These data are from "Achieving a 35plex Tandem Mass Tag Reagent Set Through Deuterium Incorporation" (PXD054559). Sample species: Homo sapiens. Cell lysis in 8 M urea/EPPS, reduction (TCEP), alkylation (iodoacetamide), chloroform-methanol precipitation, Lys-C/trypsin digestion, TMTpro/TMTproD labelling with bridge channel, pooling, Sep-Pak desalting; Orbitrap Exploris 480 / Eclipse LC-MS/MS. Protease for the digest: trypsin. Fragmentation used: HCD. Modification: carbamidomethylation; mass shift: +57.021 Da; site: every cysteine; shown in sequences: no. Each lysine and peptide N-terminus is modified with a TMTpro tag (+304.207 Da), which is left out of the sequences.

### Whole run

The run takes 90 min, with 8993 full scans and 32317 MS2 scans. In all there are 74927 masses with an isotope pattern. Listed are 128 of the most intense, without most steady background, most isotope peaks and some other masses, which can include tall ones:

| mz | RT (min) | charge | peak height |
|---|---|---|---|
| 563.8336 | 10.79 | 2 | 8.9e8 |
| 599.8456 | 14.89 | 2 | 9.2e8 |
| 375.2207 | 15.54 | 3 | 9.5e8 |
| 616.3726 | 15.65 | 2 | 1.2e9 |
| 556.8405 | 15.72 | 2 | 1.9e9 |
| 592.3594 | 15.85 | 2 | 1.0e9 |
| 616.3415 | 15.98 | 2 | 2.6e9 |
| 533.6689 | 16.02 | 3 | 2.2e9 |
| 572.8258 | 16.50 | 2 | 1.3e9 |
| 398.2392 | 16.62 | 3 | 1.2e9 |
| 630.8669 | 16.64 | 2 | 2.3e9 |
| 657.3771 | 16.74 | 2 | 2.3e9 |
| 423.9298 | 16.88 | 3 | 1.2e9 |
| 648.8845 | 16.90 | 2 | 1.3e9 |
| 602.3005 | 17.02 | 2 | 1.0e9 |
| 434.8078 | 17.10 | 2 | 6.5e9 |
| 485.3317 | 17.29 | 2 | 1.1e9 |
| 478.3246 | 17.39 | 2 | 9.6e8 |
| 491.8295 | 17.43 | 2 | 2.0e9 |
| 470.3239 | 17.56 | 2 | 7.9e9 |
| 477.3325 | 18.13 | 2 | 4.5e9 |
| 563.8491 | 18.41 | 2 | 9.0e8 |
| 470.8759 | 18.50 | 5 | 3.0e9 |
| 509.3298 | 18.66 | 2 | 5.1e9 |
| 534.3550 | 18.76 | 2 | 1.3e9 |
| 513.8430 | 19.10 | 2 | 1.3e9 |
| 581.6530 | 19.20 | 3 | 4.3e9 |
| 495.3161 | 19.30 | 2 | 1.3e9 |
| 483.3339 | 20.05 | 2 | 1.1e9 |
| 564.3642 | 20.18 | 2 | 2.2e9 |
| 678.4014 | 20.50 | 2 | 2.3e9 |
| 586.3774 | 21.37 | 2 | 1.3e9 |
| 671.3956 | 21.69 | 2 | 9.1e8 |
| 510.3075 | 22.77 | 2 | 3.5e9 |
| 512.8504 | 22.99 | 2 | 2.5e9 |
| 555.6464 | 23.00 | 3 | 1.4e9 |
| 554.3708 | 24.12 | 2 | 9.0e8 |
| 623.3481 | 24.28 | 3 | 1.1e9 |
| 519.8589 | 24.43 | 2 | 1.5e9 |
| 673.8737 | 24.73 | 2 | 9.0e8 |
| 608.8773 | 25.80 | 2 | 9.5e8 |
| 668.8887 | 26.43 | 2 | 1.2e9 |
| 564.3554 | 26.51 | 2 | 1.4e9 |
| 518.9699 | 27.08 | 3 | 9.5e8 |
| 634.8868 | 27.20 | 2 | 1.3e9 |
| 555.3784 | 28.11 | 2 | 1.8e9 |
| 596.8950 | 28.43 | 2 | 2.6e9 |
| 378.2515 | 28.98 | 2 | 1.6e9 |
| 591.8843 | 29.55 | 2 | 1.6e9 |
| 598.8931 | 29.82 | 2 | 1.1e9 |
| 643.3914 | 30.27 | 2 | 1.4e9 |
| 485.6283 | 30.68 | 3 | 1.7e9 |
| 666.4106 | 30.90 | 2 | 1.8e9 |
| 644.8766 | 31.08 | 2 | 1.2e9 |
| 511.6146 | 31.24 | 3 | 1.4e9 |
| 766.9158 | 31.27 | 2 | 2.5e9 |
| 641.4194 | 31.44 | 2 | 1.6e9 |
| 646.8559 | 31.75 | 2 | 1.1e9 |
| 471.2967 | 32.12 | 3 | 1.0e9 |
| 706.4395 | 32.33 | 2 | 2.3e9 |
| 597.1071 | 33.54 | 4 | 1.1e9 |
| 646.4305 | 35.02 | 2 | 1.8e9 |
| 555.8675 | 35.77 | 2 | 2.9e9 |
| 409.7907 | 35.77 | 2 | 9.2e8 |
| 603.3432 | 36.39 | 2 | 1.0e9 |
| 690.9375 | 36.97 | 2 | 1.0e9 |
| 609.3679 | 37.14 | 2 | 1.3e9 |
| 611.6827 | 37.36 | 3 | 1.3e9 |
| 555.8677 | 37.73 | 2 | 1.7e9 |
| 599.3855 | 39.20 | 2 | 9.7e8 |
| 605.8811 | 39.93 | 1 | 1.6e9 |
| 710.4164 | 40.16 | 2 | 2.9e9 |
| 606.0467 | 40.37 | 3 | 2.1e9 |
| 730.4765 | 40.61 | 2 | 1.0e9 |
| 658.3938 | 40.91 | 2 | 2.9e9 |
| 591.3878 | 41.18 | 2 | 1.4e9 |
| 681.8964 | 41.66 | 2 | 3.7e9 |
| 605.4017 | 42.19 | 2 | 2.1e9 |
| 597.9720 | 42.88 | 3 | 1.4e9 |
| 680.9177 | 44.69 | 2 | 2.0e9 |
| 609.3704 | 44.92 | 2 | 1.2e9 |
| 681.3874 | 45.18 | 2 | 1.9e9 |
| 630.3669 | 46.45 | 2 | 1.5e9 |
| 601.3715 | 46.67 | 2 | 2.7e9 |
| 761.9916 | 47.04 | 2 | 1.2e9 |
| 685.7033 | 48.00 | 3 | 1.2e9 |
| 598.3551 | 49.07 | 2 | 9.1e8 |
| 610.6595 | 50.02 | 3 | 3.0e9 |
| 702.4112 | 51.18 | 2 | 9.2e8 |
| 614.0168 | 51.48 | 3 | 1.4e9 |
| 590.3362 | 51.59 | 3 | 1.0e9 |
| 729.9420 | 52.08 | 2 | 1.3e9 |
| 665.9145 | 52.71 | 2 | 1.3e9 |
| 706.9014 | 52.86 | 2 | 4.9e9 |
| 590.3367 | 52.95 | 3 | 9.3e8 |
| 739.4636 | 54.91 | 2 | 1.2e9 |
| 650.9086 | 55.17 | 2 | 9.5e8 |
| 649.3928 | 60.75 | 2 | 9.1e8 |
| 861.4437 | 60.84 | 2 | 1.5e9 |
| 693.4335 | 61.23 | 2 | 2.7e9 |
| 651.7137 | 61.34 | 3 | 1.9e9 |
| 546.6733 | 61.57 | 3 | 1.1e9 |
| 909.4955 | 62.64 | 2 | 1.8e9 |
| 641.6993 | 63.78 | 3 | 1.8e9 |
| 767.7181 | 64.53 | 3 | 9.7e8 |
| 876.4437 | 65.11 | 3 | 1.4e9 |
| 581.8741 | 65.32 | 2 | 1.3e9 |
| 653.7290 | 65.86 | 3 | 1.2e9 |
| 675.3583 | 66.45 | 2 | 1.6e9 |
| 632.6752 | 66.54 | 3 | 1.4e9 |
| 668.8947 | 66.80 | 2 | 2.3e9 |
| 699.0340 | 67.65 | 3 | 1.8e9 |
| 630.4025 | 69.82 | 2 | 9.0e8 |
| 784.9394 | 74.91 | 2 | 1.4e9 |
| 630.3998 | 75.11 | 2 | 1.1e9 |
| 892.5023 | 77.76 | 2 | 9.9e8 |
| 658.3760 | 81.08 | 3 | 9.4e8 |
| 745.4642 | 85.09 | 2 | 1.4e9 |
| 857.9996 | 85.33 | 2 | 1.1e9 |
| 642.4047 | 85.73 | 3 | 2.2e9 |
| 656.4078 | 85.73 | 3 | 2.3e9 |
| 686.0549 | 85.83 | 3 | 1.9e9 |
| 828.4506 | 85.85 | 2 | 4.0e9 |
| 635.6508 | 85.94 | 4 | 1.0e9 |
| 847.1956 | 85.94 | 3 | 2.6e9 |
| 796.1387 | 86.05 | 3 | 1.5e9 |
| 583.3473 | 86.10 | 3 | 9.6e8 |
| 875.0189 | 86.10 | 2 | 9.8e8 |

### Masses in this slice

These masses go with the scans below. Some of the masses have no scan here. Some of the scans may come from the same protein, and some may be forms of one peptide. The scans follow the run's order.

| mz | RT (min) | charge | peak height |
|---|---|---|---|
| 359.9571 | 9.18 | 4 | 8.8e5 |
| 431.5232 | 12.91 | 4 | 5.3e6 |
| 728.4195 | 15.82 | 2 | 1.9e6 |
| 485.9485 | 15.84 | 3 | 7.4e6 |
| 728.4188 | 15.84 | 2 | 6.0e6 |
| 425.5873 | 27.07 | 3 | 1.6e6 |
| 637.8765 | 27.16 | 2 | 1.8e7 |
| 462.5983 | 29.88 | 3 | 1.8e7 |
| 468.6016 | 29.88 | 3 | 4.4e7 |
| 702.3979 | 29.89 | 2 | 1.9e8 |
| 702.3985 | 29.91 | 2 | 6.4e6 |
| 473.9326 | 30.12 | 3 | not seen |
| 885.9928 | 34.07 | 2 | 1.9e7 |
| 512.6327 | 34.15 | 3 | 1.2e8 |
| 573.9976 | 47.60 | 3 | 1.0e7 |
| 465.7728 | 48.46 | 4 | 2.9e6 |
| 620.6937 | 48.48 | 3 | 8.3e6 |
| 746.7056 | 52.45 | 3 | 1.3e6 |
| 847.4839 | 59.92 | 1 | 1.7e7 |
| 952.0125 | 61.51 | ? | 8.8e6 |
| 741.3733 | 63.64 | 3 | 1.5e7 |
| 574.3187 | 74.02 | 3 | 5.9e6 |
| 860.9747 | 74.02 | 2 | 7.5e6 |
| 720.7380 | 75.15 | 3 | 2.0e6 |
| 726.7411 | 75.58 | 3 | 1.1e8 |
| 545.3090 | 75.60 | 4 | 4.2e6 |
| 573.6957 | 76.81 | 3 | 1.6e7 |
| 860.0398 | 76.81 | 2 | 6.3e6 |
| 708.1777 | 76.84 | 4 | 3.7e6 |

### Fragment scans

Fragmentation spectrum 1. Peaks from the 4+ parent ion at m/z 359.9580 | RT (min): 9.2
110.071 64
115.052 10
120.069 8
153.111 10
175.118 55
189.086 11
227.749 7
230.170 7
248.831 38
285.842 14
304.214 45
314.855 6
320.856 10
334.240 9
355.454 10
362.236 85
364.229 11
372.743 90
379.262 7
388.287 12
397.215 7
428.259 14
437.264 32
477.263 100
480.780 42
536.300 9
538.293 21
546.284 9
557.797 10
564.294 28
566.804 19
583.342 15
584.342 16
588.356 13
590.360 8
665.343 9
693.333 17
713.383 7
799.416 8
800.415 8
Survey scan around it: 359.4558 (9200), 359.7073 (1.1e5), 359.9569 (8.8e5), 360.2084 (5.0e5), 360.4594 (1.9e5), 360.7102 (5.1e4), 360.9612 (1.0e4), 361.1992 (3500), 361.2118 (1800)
Assigned peaks: b2 = 477.26; y3²⁺ = 372.74; b1 = 362.24; imm H = 110.07; y1 = 175.12; y2²⁺ = 304.21; y5²⁺ = 480.78; y3³⁺ = 248.83; y4²⁺ = 437.26; b3 = 564.29; y6²⁺ = 538.29; b4 = 693.33; y4-H2O²⁺ = 428.26; y3-NH3²⁺ = 364.23; parent-H2O⁴⁺ = 355.45; y5³⁺ = 320.86; a1 = 334.24; b3-H2O = 546.28; a3 = 536.30; a4 = 665.34
Call: GDSEHKR
ID confidence: high
Protein: Myosin-9 (MYH9, P35579)

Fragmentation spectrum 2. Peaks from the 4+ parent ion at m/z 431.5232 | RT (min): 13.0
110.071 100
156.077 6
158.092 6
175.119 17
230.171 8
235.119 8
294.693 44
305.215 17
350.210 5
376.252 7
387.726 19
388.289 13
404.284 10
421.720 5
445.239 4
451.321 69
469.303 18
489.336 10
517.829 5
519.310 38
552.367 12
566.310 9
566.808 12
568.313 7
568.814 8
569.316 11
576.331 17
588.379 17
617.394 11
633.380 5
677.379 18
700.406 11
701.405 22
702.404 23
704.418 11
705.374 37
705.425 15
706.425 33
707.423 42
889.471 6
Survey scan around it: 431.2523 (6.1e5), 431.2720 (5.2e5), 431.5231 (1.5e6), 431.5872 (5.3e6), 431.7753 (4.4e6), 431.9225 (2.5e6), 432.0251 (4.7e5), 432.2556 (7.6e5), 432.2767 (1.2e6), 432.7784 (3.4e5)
Assigned peaks: imm H = 110.07; y1 = 451.32; b3²⁺ = 469.30; cleaved tag = 305.22; y2 = 552.37; b4²⁺ = 517.83
Call: KAEPHTK
ID confidence: fairly high
Protein: Centrosomal protein of 41 kDa (CEP41, Q9BYV8)

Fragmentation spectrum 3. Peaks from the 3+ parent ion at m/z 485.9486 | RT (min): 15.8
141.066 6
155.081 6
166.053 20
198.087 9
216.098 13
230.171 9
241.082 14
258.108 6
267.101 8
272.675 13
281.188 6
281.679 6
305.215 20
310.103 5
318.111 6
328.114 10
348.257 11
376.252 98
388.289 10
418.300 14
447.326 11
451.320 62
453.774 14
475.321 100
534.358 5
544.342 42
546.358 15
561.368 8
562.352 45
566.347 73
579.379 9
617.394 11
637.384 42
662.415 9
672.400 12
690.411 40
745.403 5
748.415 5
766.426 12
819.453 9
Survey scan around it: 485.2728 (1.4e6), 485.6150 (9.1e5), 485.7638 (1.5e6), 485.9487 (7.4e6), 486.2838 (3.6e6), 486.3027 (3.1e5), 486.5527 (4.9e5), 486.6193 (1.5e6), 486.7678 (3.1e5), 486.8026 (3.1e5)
Assigned peaks: b2 = 475.32; b1 = 376.25; y2 = 566.35; y1 = 451.32; b3 = 562.35; b3-H2O = 544.34; y3 = 637.38; b4 = 690.41; cleaved tag = 305.22; internal SQ = 216.10; y4 = 766.43; b4-H2O = 672.40; a2 = 447.33; a1 = 348.26; b5 = 819.45; a4 = 662.42; internal SQ-H2O = 198.09; internal QE = 258.11; y4-H2O = 748.42; a3 = 534.36
Call: AVSQEADK
ID confidence: high
Protein: T-complex protein 1 subunit epsilon (CCT5, P48643)

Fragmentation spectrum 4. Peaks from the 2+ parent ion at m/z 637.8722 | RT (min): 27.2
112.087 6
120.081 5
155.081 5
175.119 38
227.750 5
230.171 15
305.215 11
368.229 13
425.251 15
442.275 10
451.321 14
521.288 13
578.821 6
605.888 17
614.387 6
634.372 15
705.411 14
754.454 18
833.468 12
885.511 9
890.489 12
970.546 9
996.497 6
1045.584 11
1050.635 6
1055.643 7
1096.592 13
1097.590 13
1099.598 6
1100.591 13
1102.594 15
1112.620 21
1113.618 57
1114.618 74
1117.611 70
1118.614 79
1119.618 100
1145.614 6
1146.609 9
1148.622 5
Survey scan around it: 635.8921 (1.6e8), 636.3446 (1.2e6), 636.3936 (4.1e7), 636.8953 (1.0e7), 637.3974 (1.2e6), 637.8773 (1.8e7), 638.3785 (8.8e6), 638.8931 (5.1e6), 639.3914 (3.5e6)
Assigned peaks: y1 = 175.12; y7 = 754.45; y4-NH3 = 425.25; b3 = 634.37; b4 = 705.41; b2 = 521.29; y3-NH3 = 368.23; b6 = 890.49; b5 = 833.47; cleaved tag = 305.22; y4 = 442.28; imm R-NH3 = 112.09
Call: SELAQGPLR
ID confidence: high
Protein: PX domain-containing protein 1 (PXDC1, Q5TGL8)

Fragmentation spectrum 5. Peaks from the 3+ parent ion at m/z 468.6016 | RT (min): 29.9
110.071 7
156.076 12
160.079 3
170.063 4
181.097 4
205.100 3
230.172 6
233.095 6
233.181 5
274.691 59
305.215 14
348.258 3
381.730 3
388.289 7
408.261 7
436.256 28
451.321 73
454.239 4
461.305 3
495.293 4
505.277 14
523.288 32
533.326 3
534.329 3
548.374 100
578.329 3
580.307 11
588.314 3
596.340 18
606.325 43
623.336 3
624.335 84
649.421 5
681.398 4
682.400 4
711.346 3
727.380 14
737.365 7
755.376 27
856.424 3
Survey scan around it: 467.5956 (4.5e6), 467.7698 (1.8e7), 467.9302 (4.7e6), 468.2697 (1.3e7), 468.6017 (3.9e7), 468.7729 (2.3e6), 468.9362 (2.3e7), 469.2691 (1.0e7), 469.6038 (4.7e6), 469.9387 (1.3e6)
Assigned peaks: y2 = 548.37; b3 = 624.34; y1 = 451.32; y2²⁺ = 274.69; b3-H2O = 606.33; b2 = 523.29; b1 = 436.26; b4 = 755.38; a3 = 596.34; cleaved tag = 305.22; b2-H2O = 505.28; a4 = 727.38; b4-H2O = 737.37; a1 = 408.26; internal TM = 233.10; y3 = 649.42; a2 = 495.29; b5 = 856.42; internal TM-CO = 205.10; y4-H2O²⁺ = 381.73
Call: MSTMTPK
ID confidence: high
Protein: Transmembrane emp24 domain-containing protein 2 (TMED2, Q15363)

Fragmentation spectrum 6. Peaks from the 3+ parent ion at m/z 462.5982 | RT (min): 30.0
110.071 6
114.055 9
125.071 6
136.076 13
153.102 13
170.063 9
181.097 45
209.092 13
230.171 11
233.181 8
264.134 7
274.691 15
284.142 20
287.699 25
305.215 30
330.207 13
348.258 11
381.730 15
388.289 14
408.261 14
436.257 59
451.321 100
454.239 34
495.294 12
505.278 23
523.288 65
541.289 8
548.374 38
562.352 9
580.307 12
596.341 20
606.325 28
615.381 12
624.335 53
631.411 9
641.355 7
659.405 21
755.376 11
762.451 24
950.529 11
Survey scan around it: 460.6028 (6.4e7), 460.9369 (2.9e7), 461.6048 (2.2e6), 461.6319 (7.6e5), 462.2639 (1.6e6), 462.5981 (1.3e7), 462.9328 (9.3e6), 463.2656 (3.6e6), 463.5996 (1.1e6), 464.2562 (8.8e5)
Compared with scan 5, the neutral mass is about 18.01 Da lighter. Recurring here: that scan's b1, b2, b3, b4, y1, y2 and y2²⁺. Shifted by that mass: that scan's y3 to 631.41.
Assigned peaks: y1 = 451.32; b2 = 523.29; b1 = 436.26; b3 = 624.34; internal T[-18.0106]P = 181.10; y2 = 548.37; cleaved tag = 305.22; b3-H2O = 606.33; y4 = 762.45; b2-H2O = 505.28; a3 = 596.34; y2²⁺ = 274.69; y4²⁺ = 381.73; a1 = 408.26; internal T[-18.0106]P-CO = 153.10; a2 = 495.29; y6 = 950.53; b4 = 755.38; y3 = 631.41
Call: MSTMT[-18.0106]PK
ID confidence: fairly high
Protein: Transmembrane emp24 domain-containing protein 2 (TMED2, Q15363)

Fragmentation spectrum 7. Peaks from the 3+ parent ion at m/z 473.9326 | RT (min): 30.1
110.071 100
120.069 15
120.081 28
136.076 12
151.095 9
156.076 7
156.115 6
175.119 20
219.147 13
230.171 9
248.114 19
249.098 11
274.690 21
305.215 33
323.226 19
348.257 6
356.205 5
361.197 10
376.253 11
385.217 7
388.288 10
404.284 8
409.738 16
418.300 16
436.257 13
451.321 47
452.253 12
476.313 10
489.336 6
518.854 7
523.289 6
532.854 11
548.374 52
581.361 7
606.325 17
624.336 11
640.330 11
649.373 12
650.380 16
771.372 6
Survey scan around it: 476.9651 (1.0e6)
Relative to scan 5, this peptide measures about 15.99 Da heavier. Shared peaks include scan 5's b1, b2, b3, y1, y2 and y2²⁺. Shifted by that mass: scan 5's b4 to 771.37.
Assigned peaks: y2 = 548.37; y1 = 451.32; cleaved tag = 305.22; y2²⁺ = 274.69; b3-H2O = 606.33; b1 = 436.26; b3 = 624.34; b4 = 771.37; b2 = 523.29
Call: MSTM[+15.9949]TPK
ID confidence: high
Protein: Transmembrane emp24 domain-containing protein 2 (TMED2, Q15363)

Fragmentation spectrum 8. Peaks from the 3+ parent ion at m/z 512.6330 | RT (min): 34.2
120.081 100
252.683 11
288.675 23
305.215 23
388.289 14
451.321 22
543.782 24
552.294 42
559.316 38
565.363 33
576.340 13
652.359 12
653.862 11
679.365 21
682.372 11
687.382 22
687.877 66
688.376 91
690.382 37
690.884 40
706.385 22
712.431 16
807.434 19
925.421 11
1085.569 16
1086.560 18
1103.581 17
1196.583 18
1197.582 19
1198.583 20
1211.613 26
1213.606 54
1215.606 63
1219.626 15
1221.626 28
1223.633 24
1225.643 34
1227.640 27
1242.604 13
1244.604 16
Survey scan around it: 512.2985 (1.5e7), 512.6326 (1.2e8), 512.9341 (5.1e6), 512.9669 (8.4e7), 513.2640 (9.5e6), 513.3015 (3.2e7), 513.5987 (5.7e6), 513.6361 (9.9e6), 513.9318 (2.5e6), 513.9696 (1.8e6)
Assigned peaks: imm F = 120.08; b2-NH3 = 559.32; y2 = 565.36; b2²⁺ = 288.68; cleaved tag = 305.22; y1 = 451.32; b3-NH3 = 706.39; b4-NH3 = 807.43; y3 = 712.43; b6 = 1085.57; b2 = 576.34
Call: RDFTFNK
ID confidence: fairly high
Protein: Lysosomal alpha-glucosidase (GAA, P10253)

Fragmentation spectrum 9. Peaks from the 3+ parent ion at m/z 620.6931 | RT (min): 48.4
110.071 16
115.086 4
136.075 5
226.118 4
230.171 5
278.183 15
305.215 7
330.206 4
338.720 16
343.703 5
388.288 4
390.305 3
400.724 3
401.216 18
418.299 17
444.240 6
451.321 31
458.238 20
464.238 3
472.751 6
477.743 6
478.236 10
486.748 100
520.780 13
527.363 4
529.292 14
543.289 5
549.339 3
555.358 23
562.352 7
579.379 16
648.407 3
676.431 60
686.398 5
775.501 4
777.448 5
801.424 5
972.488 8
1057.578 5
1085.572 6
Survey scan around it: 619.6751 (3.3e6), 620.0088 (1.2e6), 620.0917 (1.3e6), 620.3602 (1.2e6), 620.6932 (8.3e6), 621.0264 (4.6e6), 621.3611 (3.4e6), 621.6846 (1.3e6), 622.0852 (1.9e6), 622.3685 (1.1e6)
Assigned peaks: b6²⁺ = 486.75; y3 = 676.43; y1 = 451.32; b2 = 555.36; b5²⁺ = 458.24; b4²⁺ = 401.22; b1 = 418.30; y2 = 579.38; imm H = 110.07; y3²⁺ = 338.72; b2²⁺ = 278.18; b6-NH3²⁺ = 478.24; b6 = 972.49; y2-NH3 = 562.35; cleaved tag = 305.22; b6-H2O²⁺ = 477.74; b7 = 1085.57; b7²⁺ = 543.29; b4 = 801.42; a7 = 1057.58; b3²⁺ = 343.70; b3 = 686.40; a2 = 527.36; y4 = 775.50; y3-NH3²⁺ = 330.21; internal PQ = 226.12; a1 = 390.31
Call: LHMDNGLVPQK
ID confidence: high
Protein: Biotin--protein ligase (HLCS, P50747)

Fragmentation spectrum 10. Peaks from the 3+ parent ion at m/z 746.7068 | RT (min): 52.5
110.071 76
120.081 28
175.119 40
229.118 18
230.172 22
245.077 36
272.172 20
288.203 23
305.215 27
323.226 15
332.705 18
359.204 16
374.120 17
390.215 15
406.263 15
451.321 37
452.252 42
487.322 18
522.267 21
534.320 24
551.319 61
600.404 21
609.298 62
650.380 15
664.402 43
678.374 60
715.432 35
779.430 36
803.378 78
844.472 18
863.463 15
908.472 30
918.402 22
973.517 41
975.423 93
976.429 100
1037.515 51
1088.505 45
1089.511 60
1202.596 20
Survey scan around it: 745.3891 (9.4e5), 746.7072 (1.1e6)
Assigned peaks: y9+i = 976.43; y9 = 975.42; y7 = 803.38; imm H = 110.07; y5 = 609.30; b2 = 551.32; y10+i = 1089.51; b6 = 1037.52; y10 = 1088.51; b3 = 664.40; b1 = 452.25; b6-CH4SO = 973.52; y1 = 175.12; internal DE = 245.08; b4 = 779.43; b4-CH4SO = 715.43; b5 = 908.47; cleaved tag = 305.22; y8 = 918.40; y4 = 522.27; b3-CH4SO = 600.40; y2 = 272.17; internal ID = 229.12; b5-CH4SO = 844.47; b2-CH4SO = 487.32; internal DEE = 374.12; y3 = 359.20
Call: M[+15.9949]VIDEELLGDGHSYSPR
ID confidence: high
Protein: Proteasome subunit beta type-4 (PSMB4, P28070)

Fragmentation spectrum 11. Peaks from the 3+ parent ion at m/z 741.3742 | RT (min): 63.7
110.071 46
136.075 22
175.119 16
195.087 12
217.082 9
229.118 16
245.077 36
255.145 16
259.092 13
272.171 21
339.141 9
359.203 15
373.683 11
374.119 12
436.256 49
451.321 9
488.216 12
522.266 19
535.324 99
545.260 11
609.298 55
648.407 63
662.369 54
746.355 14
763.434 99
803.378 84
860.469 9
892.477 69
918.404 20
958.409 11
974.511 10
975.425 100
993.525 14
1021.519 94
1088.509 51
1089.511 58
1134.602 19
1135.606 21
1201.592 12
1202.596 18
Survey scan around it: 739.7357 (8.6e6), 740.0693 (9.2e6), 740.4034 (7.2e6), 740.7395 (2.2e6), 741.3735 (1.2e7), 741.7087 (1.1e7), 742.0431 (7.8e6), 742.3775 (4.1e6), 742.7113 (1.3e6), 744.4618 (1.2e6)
Relative to scan 10, the neutral mass is about 16.00 Da lighter. Shared peaks include that scan's y2, y3, y4, y5, y7, y8, y9 and y10. Moved by the same mass: that scan's b1 to 436.26, b2 to 535.32, b3 to 648.41, b4 to 763.43, b5 to 892.48.
Assigned peaks: y9 = 975.43; b4 = 763.43; b2 = 535.32; b6 = 1021.52; y7 = 803.38; b5 = 892.48; b3 = 648.41; y10+i = 1089.51; y5 = 609.30; y10 = 1088.51; b1 = 436.26; imm H = 110.07; internal DE = 245.08; imm Y = 136.08; y2 = 272.17; b7+i = 1135.61; y8 = 918.40; y4 = 522.27; b7 = 1134.60; internal ID = 229.12; y2-NH3 = 255.15; y1 = 175.12; y3 = 359.20; a6 = 993.53; y6 = 746.36; internal EE = 259.09; internal DEE = 374.12; y11 = 1201.59; internal GH = 195.09; y9²⁺ = 488.22; y9-NH3 = 958.41; y6²⁺ = 373.68; internal DE-CO = 217.08
Call: MVIDEELLGDGHSYSPR
ID confidence: high
Protein: Proteasome subunit beta type-4 (PSMB4, P28070)

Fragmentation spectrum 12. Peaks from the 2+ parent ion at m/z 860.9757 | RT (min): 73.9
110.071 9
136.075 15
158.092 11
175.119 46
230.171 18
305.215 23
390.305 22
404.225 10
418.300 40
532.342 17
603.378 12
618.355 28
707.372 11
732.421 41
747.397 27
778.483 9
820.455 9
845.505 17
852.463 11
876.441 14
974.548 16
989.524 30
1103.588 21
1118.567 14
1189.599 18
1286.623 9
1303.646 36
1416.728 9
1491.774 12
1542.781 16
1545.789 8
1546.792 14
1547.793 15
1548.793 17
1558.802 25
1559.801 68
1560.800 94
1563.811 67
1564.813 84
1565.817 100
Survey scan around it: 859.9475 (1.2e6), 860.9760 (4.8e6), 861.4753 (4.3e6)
Assigned peaks: y1 = 175.12; b4 = 732.42; b1 = 418.30; y12 = 1303.65; y9 = 989.52; y6 = 618.36; y7 = 747.40; cleaved tag = 305.22; a1 = 390.31; b7 = 1103.59; y11 = 1189.60; b2 = 532.34; b5 = 845.51; b6 = 974.55; y10 = 1118.57; y8 = 876.44; b3 = 603.38; parent-NH3²⁺ = 852.46; y1-NH3 = 158.09; y4 = 404.23; y12-NH3 = 1286.62
Call: LNAEIEELTASAR
ID confidence: high
Protein: PRELI domain containing protein 3B (PRELID3B, Q9Y3B1)

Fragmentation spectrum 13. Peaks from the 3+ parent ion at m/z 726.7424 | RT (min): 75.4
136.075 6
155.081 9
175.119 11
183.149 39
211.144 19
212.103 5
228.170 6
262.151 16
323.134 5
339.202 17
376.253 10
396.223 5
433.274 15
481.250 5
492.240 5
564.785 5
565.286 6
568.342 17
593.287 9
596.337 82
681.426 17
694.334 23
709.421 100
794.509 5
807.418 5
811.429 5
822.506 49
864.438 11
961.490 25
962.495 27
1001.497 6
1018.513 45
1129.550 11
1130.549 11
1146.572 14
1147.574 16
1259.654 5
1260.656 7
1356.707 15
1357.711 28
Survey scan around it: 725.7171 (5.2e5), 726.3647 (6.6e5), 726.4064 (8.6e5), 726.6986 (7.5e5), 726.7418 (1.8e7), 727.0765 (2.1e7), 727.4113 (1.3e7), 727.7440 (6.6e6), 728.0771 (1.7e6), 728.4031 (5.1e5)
Assigned peaks: b4 = 709.42; b3 = 596.34; b5 = 822.51; y10 = 1018.51; internal IP-CO = 183.15; y9+i = 962.50; y9 = 961.49; y6 = 694.33; internal IP = 211.14; a3 = 568.34; internal PLQ = 339.20; a4 = 681.43; y2 = 262.15; y11+i = 1147.57; b2 = 433.27; y13 = 1356.71; y11 = 1146.57; y11-NH3+i = 1130.55; y1 = 175.12; y11-NH3 = 1129.55; y8 = 864.44; b1 = 376.25; internal GP = 155.08; y5 = 593.29; y12+i = 1260.66; y11-H2O²⁺+i = 565.29; imm Y = 136.08; y7 = 807.42; a5 = 794.51; y4 = 492.24; y9²⁺ = 481.25; y12 = 1259.65; y11-H2O²⁺ = 564.79; internal GPG = 212.10; internal PLQG = 396.22
Call: AGYIIPLQGPGLTTTESR
ID confidence: high
Protein: Lysosomal alpha-glucosidase (GAA, P10253)

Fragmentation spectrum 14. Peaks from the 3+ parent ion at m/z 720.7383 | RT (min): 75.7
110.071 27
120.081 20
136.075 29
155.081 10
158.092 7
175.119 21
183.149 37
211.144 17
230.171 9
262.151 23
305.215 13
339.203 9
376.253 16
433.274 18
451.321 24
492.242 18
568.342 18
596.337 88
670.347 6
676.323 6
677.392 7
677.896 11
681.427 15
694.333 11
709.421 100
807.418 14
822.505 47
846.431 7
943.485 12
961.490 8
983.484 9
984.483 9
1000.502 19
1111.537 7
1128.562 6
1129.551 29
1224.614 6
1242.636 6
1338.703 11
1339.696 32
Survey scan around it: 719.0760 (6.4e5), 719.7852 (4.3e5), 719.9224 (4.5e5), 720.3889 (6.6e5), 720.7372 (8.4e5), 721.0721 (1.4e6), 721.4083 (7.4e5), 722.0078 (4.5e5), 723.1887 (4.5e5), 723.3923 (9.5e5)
Assigned peaks: no ion series assigned
Call: no reliable match

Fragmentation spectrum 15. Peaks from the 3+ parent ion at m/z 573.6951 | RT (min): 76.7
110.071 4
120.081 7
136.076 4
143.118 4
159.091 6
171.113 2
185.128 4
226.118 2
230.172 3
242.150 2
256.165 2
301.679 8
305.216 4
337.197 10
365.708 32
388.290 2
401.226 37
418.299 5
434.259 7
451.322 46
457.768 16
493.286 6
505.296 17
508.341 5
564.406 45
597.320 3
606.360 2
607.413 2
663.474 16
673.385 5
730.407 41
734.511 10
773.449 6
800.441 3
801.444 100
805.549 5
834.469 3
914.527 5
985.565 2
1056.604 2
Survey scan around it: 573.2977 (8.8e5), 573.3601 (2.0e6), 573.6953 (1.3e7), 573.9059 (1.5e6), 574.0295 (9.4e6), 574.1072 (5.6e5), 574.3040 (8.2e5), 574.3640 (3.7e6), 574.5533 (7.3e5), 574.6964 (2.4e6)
Assigned peaks: b6 = 801.44; y1 = 451.32; y2 = 564.41; b5 = 730.41; b2 = 505.30; y3 = 663.47; y4 = 734.51; b1 = 434.26; a6 = 773.45; b7 = 914.53; y5 = 805.55; b4 = 673.39; internal AL = 185.13; internal AV-CO = 143.12; cleaved tag = 305.22; b8 = 985.57; internal ALA = 256.17; internal GAL = 242.15; internal PAG = 226.12; internal AV = 171.11; b9 = 1056.60
Call: EAPAGALAAVLK
ID confidence: high
Protein: Deoxyhypusine synthase (DHPS, P49366)

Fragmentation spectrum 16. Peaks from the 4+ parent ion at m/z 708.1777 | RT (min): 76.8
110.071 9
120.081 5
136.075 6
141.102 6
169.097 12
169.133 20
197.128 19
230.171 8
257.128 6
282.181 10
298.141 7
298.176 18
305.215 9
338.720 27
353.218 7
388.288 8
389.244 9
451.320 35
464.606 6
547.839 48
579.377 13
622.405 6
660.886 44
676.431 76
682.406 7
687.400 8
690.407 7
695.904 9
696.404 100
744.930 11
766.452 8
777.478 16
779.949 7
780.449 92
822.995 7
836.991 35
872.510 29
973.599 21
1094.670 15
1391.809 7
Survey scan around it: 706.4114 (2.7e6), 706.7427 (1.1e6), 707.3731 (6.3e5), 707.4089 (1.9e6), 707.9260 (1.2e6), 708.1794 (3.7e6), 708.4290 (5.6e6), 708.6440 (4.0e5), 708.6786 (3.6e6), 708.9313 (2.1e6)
Assigned peaks: b7²⁺ = 696.40; b9²⁺ = 780.45; y3 = 676.43; b4²⁺ = 547.84; b6²⁺ = 660.89; y1 = 451.32; b10²⁺ = 836.99; b11²⁺ = 872.51; y3²⁺ = 338.72; y6 = 973.60; internal PV-CO = 169.13; internal PV = 197.13; internal PVT = 298.18; y4 = 777.48; b4 = 1094.67; y2 = 579.38; internal AP = 169.10; b8²⁺ = 744.93; internal PAL = 282.18; cleaved tag = 305.22; y4²⁺ = 389.24; b7-H2O²⁺ = 687.40; b7 = 1391.81; internal PEA = 298.14; internal APAL = 353.22; internal AP-CO = 141.10
Call: DKLEPEAPALALPVTPQK
ID confidence: high
Protein: RNA polymerase II-associated protein 1 (RPAP1, Q9BWH6)

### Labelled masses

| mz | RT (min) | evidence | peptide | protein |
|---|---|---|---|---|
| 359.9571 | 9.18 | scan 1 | GDSEHKR | MYH9 |
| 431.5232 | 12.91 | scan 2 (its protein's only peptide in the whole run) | KAEPHTK | CEP41 (rests on one peptide) |
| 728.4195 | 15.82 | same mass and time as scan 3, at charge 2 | AVSQEADK | CCT5 |
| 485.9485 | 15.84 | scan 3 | AVSQEADK | CCT5 |
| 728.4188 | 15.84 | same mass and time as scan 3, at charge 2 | AVSQEADK | CCT5 |
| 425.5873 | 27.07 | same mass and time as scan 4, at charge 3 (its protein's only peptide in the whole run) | SELAQGPLR | PXDC1 (rests on one peptide) |
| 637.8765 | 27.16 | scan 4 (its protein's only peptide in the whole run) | SELAQGPLR | PXDC1 (rests on one peptide) |
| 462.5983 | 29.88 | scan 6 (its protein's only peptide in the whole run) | MSTMT[-18.0106]PK | TMED2 (rests on one peptide) |
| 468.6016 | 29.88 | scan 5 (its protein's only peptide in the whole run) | MSTMTPK | TMED2 (rests on one peptide) |
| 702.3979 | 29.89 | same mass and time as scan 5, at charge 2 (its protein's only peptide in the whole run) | MSTMTPK | TMED2 (rests on one peptide) |
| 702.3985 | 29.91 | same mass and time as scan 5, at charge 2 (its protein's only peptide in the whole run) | MSTMTPK | TMED2 (rests on one peptide) |
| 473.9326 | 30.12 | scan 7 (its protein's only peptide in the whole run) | MSTM[+15.9949]TPK | TMED2 (rests on one peptide) |
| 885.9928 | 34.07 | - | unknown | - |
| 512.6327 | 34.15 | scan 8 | RDFTFNK | GAA |
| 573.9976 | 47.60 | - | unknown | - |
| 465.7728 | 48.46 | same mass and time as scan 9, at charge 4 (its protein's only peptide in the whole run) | LHMDNGLVPQK | HLCS (rests on one peptide) |
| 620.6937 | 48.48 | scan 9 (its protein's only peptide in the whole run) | LHMDNGLVPQK | HLCS (rests on one peptide) |
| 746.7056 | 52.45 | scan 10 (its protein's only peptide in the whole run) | M[+15.9949]VIDEELLGDGHSYSPR | PSMB4 (rests on one peptide) |
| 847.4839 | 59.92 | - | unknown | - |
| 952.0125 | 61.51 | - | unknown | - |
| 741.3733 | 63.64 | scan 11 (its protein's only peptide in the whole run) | MVIDEELLGDGHSYSPR | PSMB4 (rests on one peptide) |
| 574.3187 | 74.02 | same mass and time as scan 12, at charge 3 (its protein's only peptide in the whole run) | LNAEIEELTASAR | PRELID3B (rests on one peptide) |
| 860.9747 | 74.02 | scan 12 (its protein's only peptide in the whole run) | LNAEIEELTASAR | PRELID3B (rests on one peptide) |
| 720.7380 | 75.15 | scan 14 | unknown | - |
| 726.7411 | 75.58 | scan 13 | AGYIIPLQGPGLTTTESR | GAA |
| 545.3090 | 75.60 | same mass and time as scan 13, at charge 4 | AGYIIPLQGPGLTTTESR | GAA |
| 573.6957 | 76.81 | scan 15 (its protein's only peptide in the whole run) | EAPAGALAAVLK | DHPS (rests on one peptide) |
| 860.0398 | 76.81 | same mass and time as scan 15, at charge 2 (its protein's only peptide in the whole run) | EAPAGALAAVLK | DHPS (rests on one peptide) |
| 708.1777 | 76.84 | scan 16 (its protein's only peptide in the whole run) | DKLEPEAPALALPVTPQK | RPAP1 (rests on one peptide) |

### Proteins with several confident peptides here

- Scans 8 and 13: 2 peptides of Lysosomal alpha-glucosidase (GAA, P10253). These scans cover residues 412-418 and 820-837 of its 952 residues.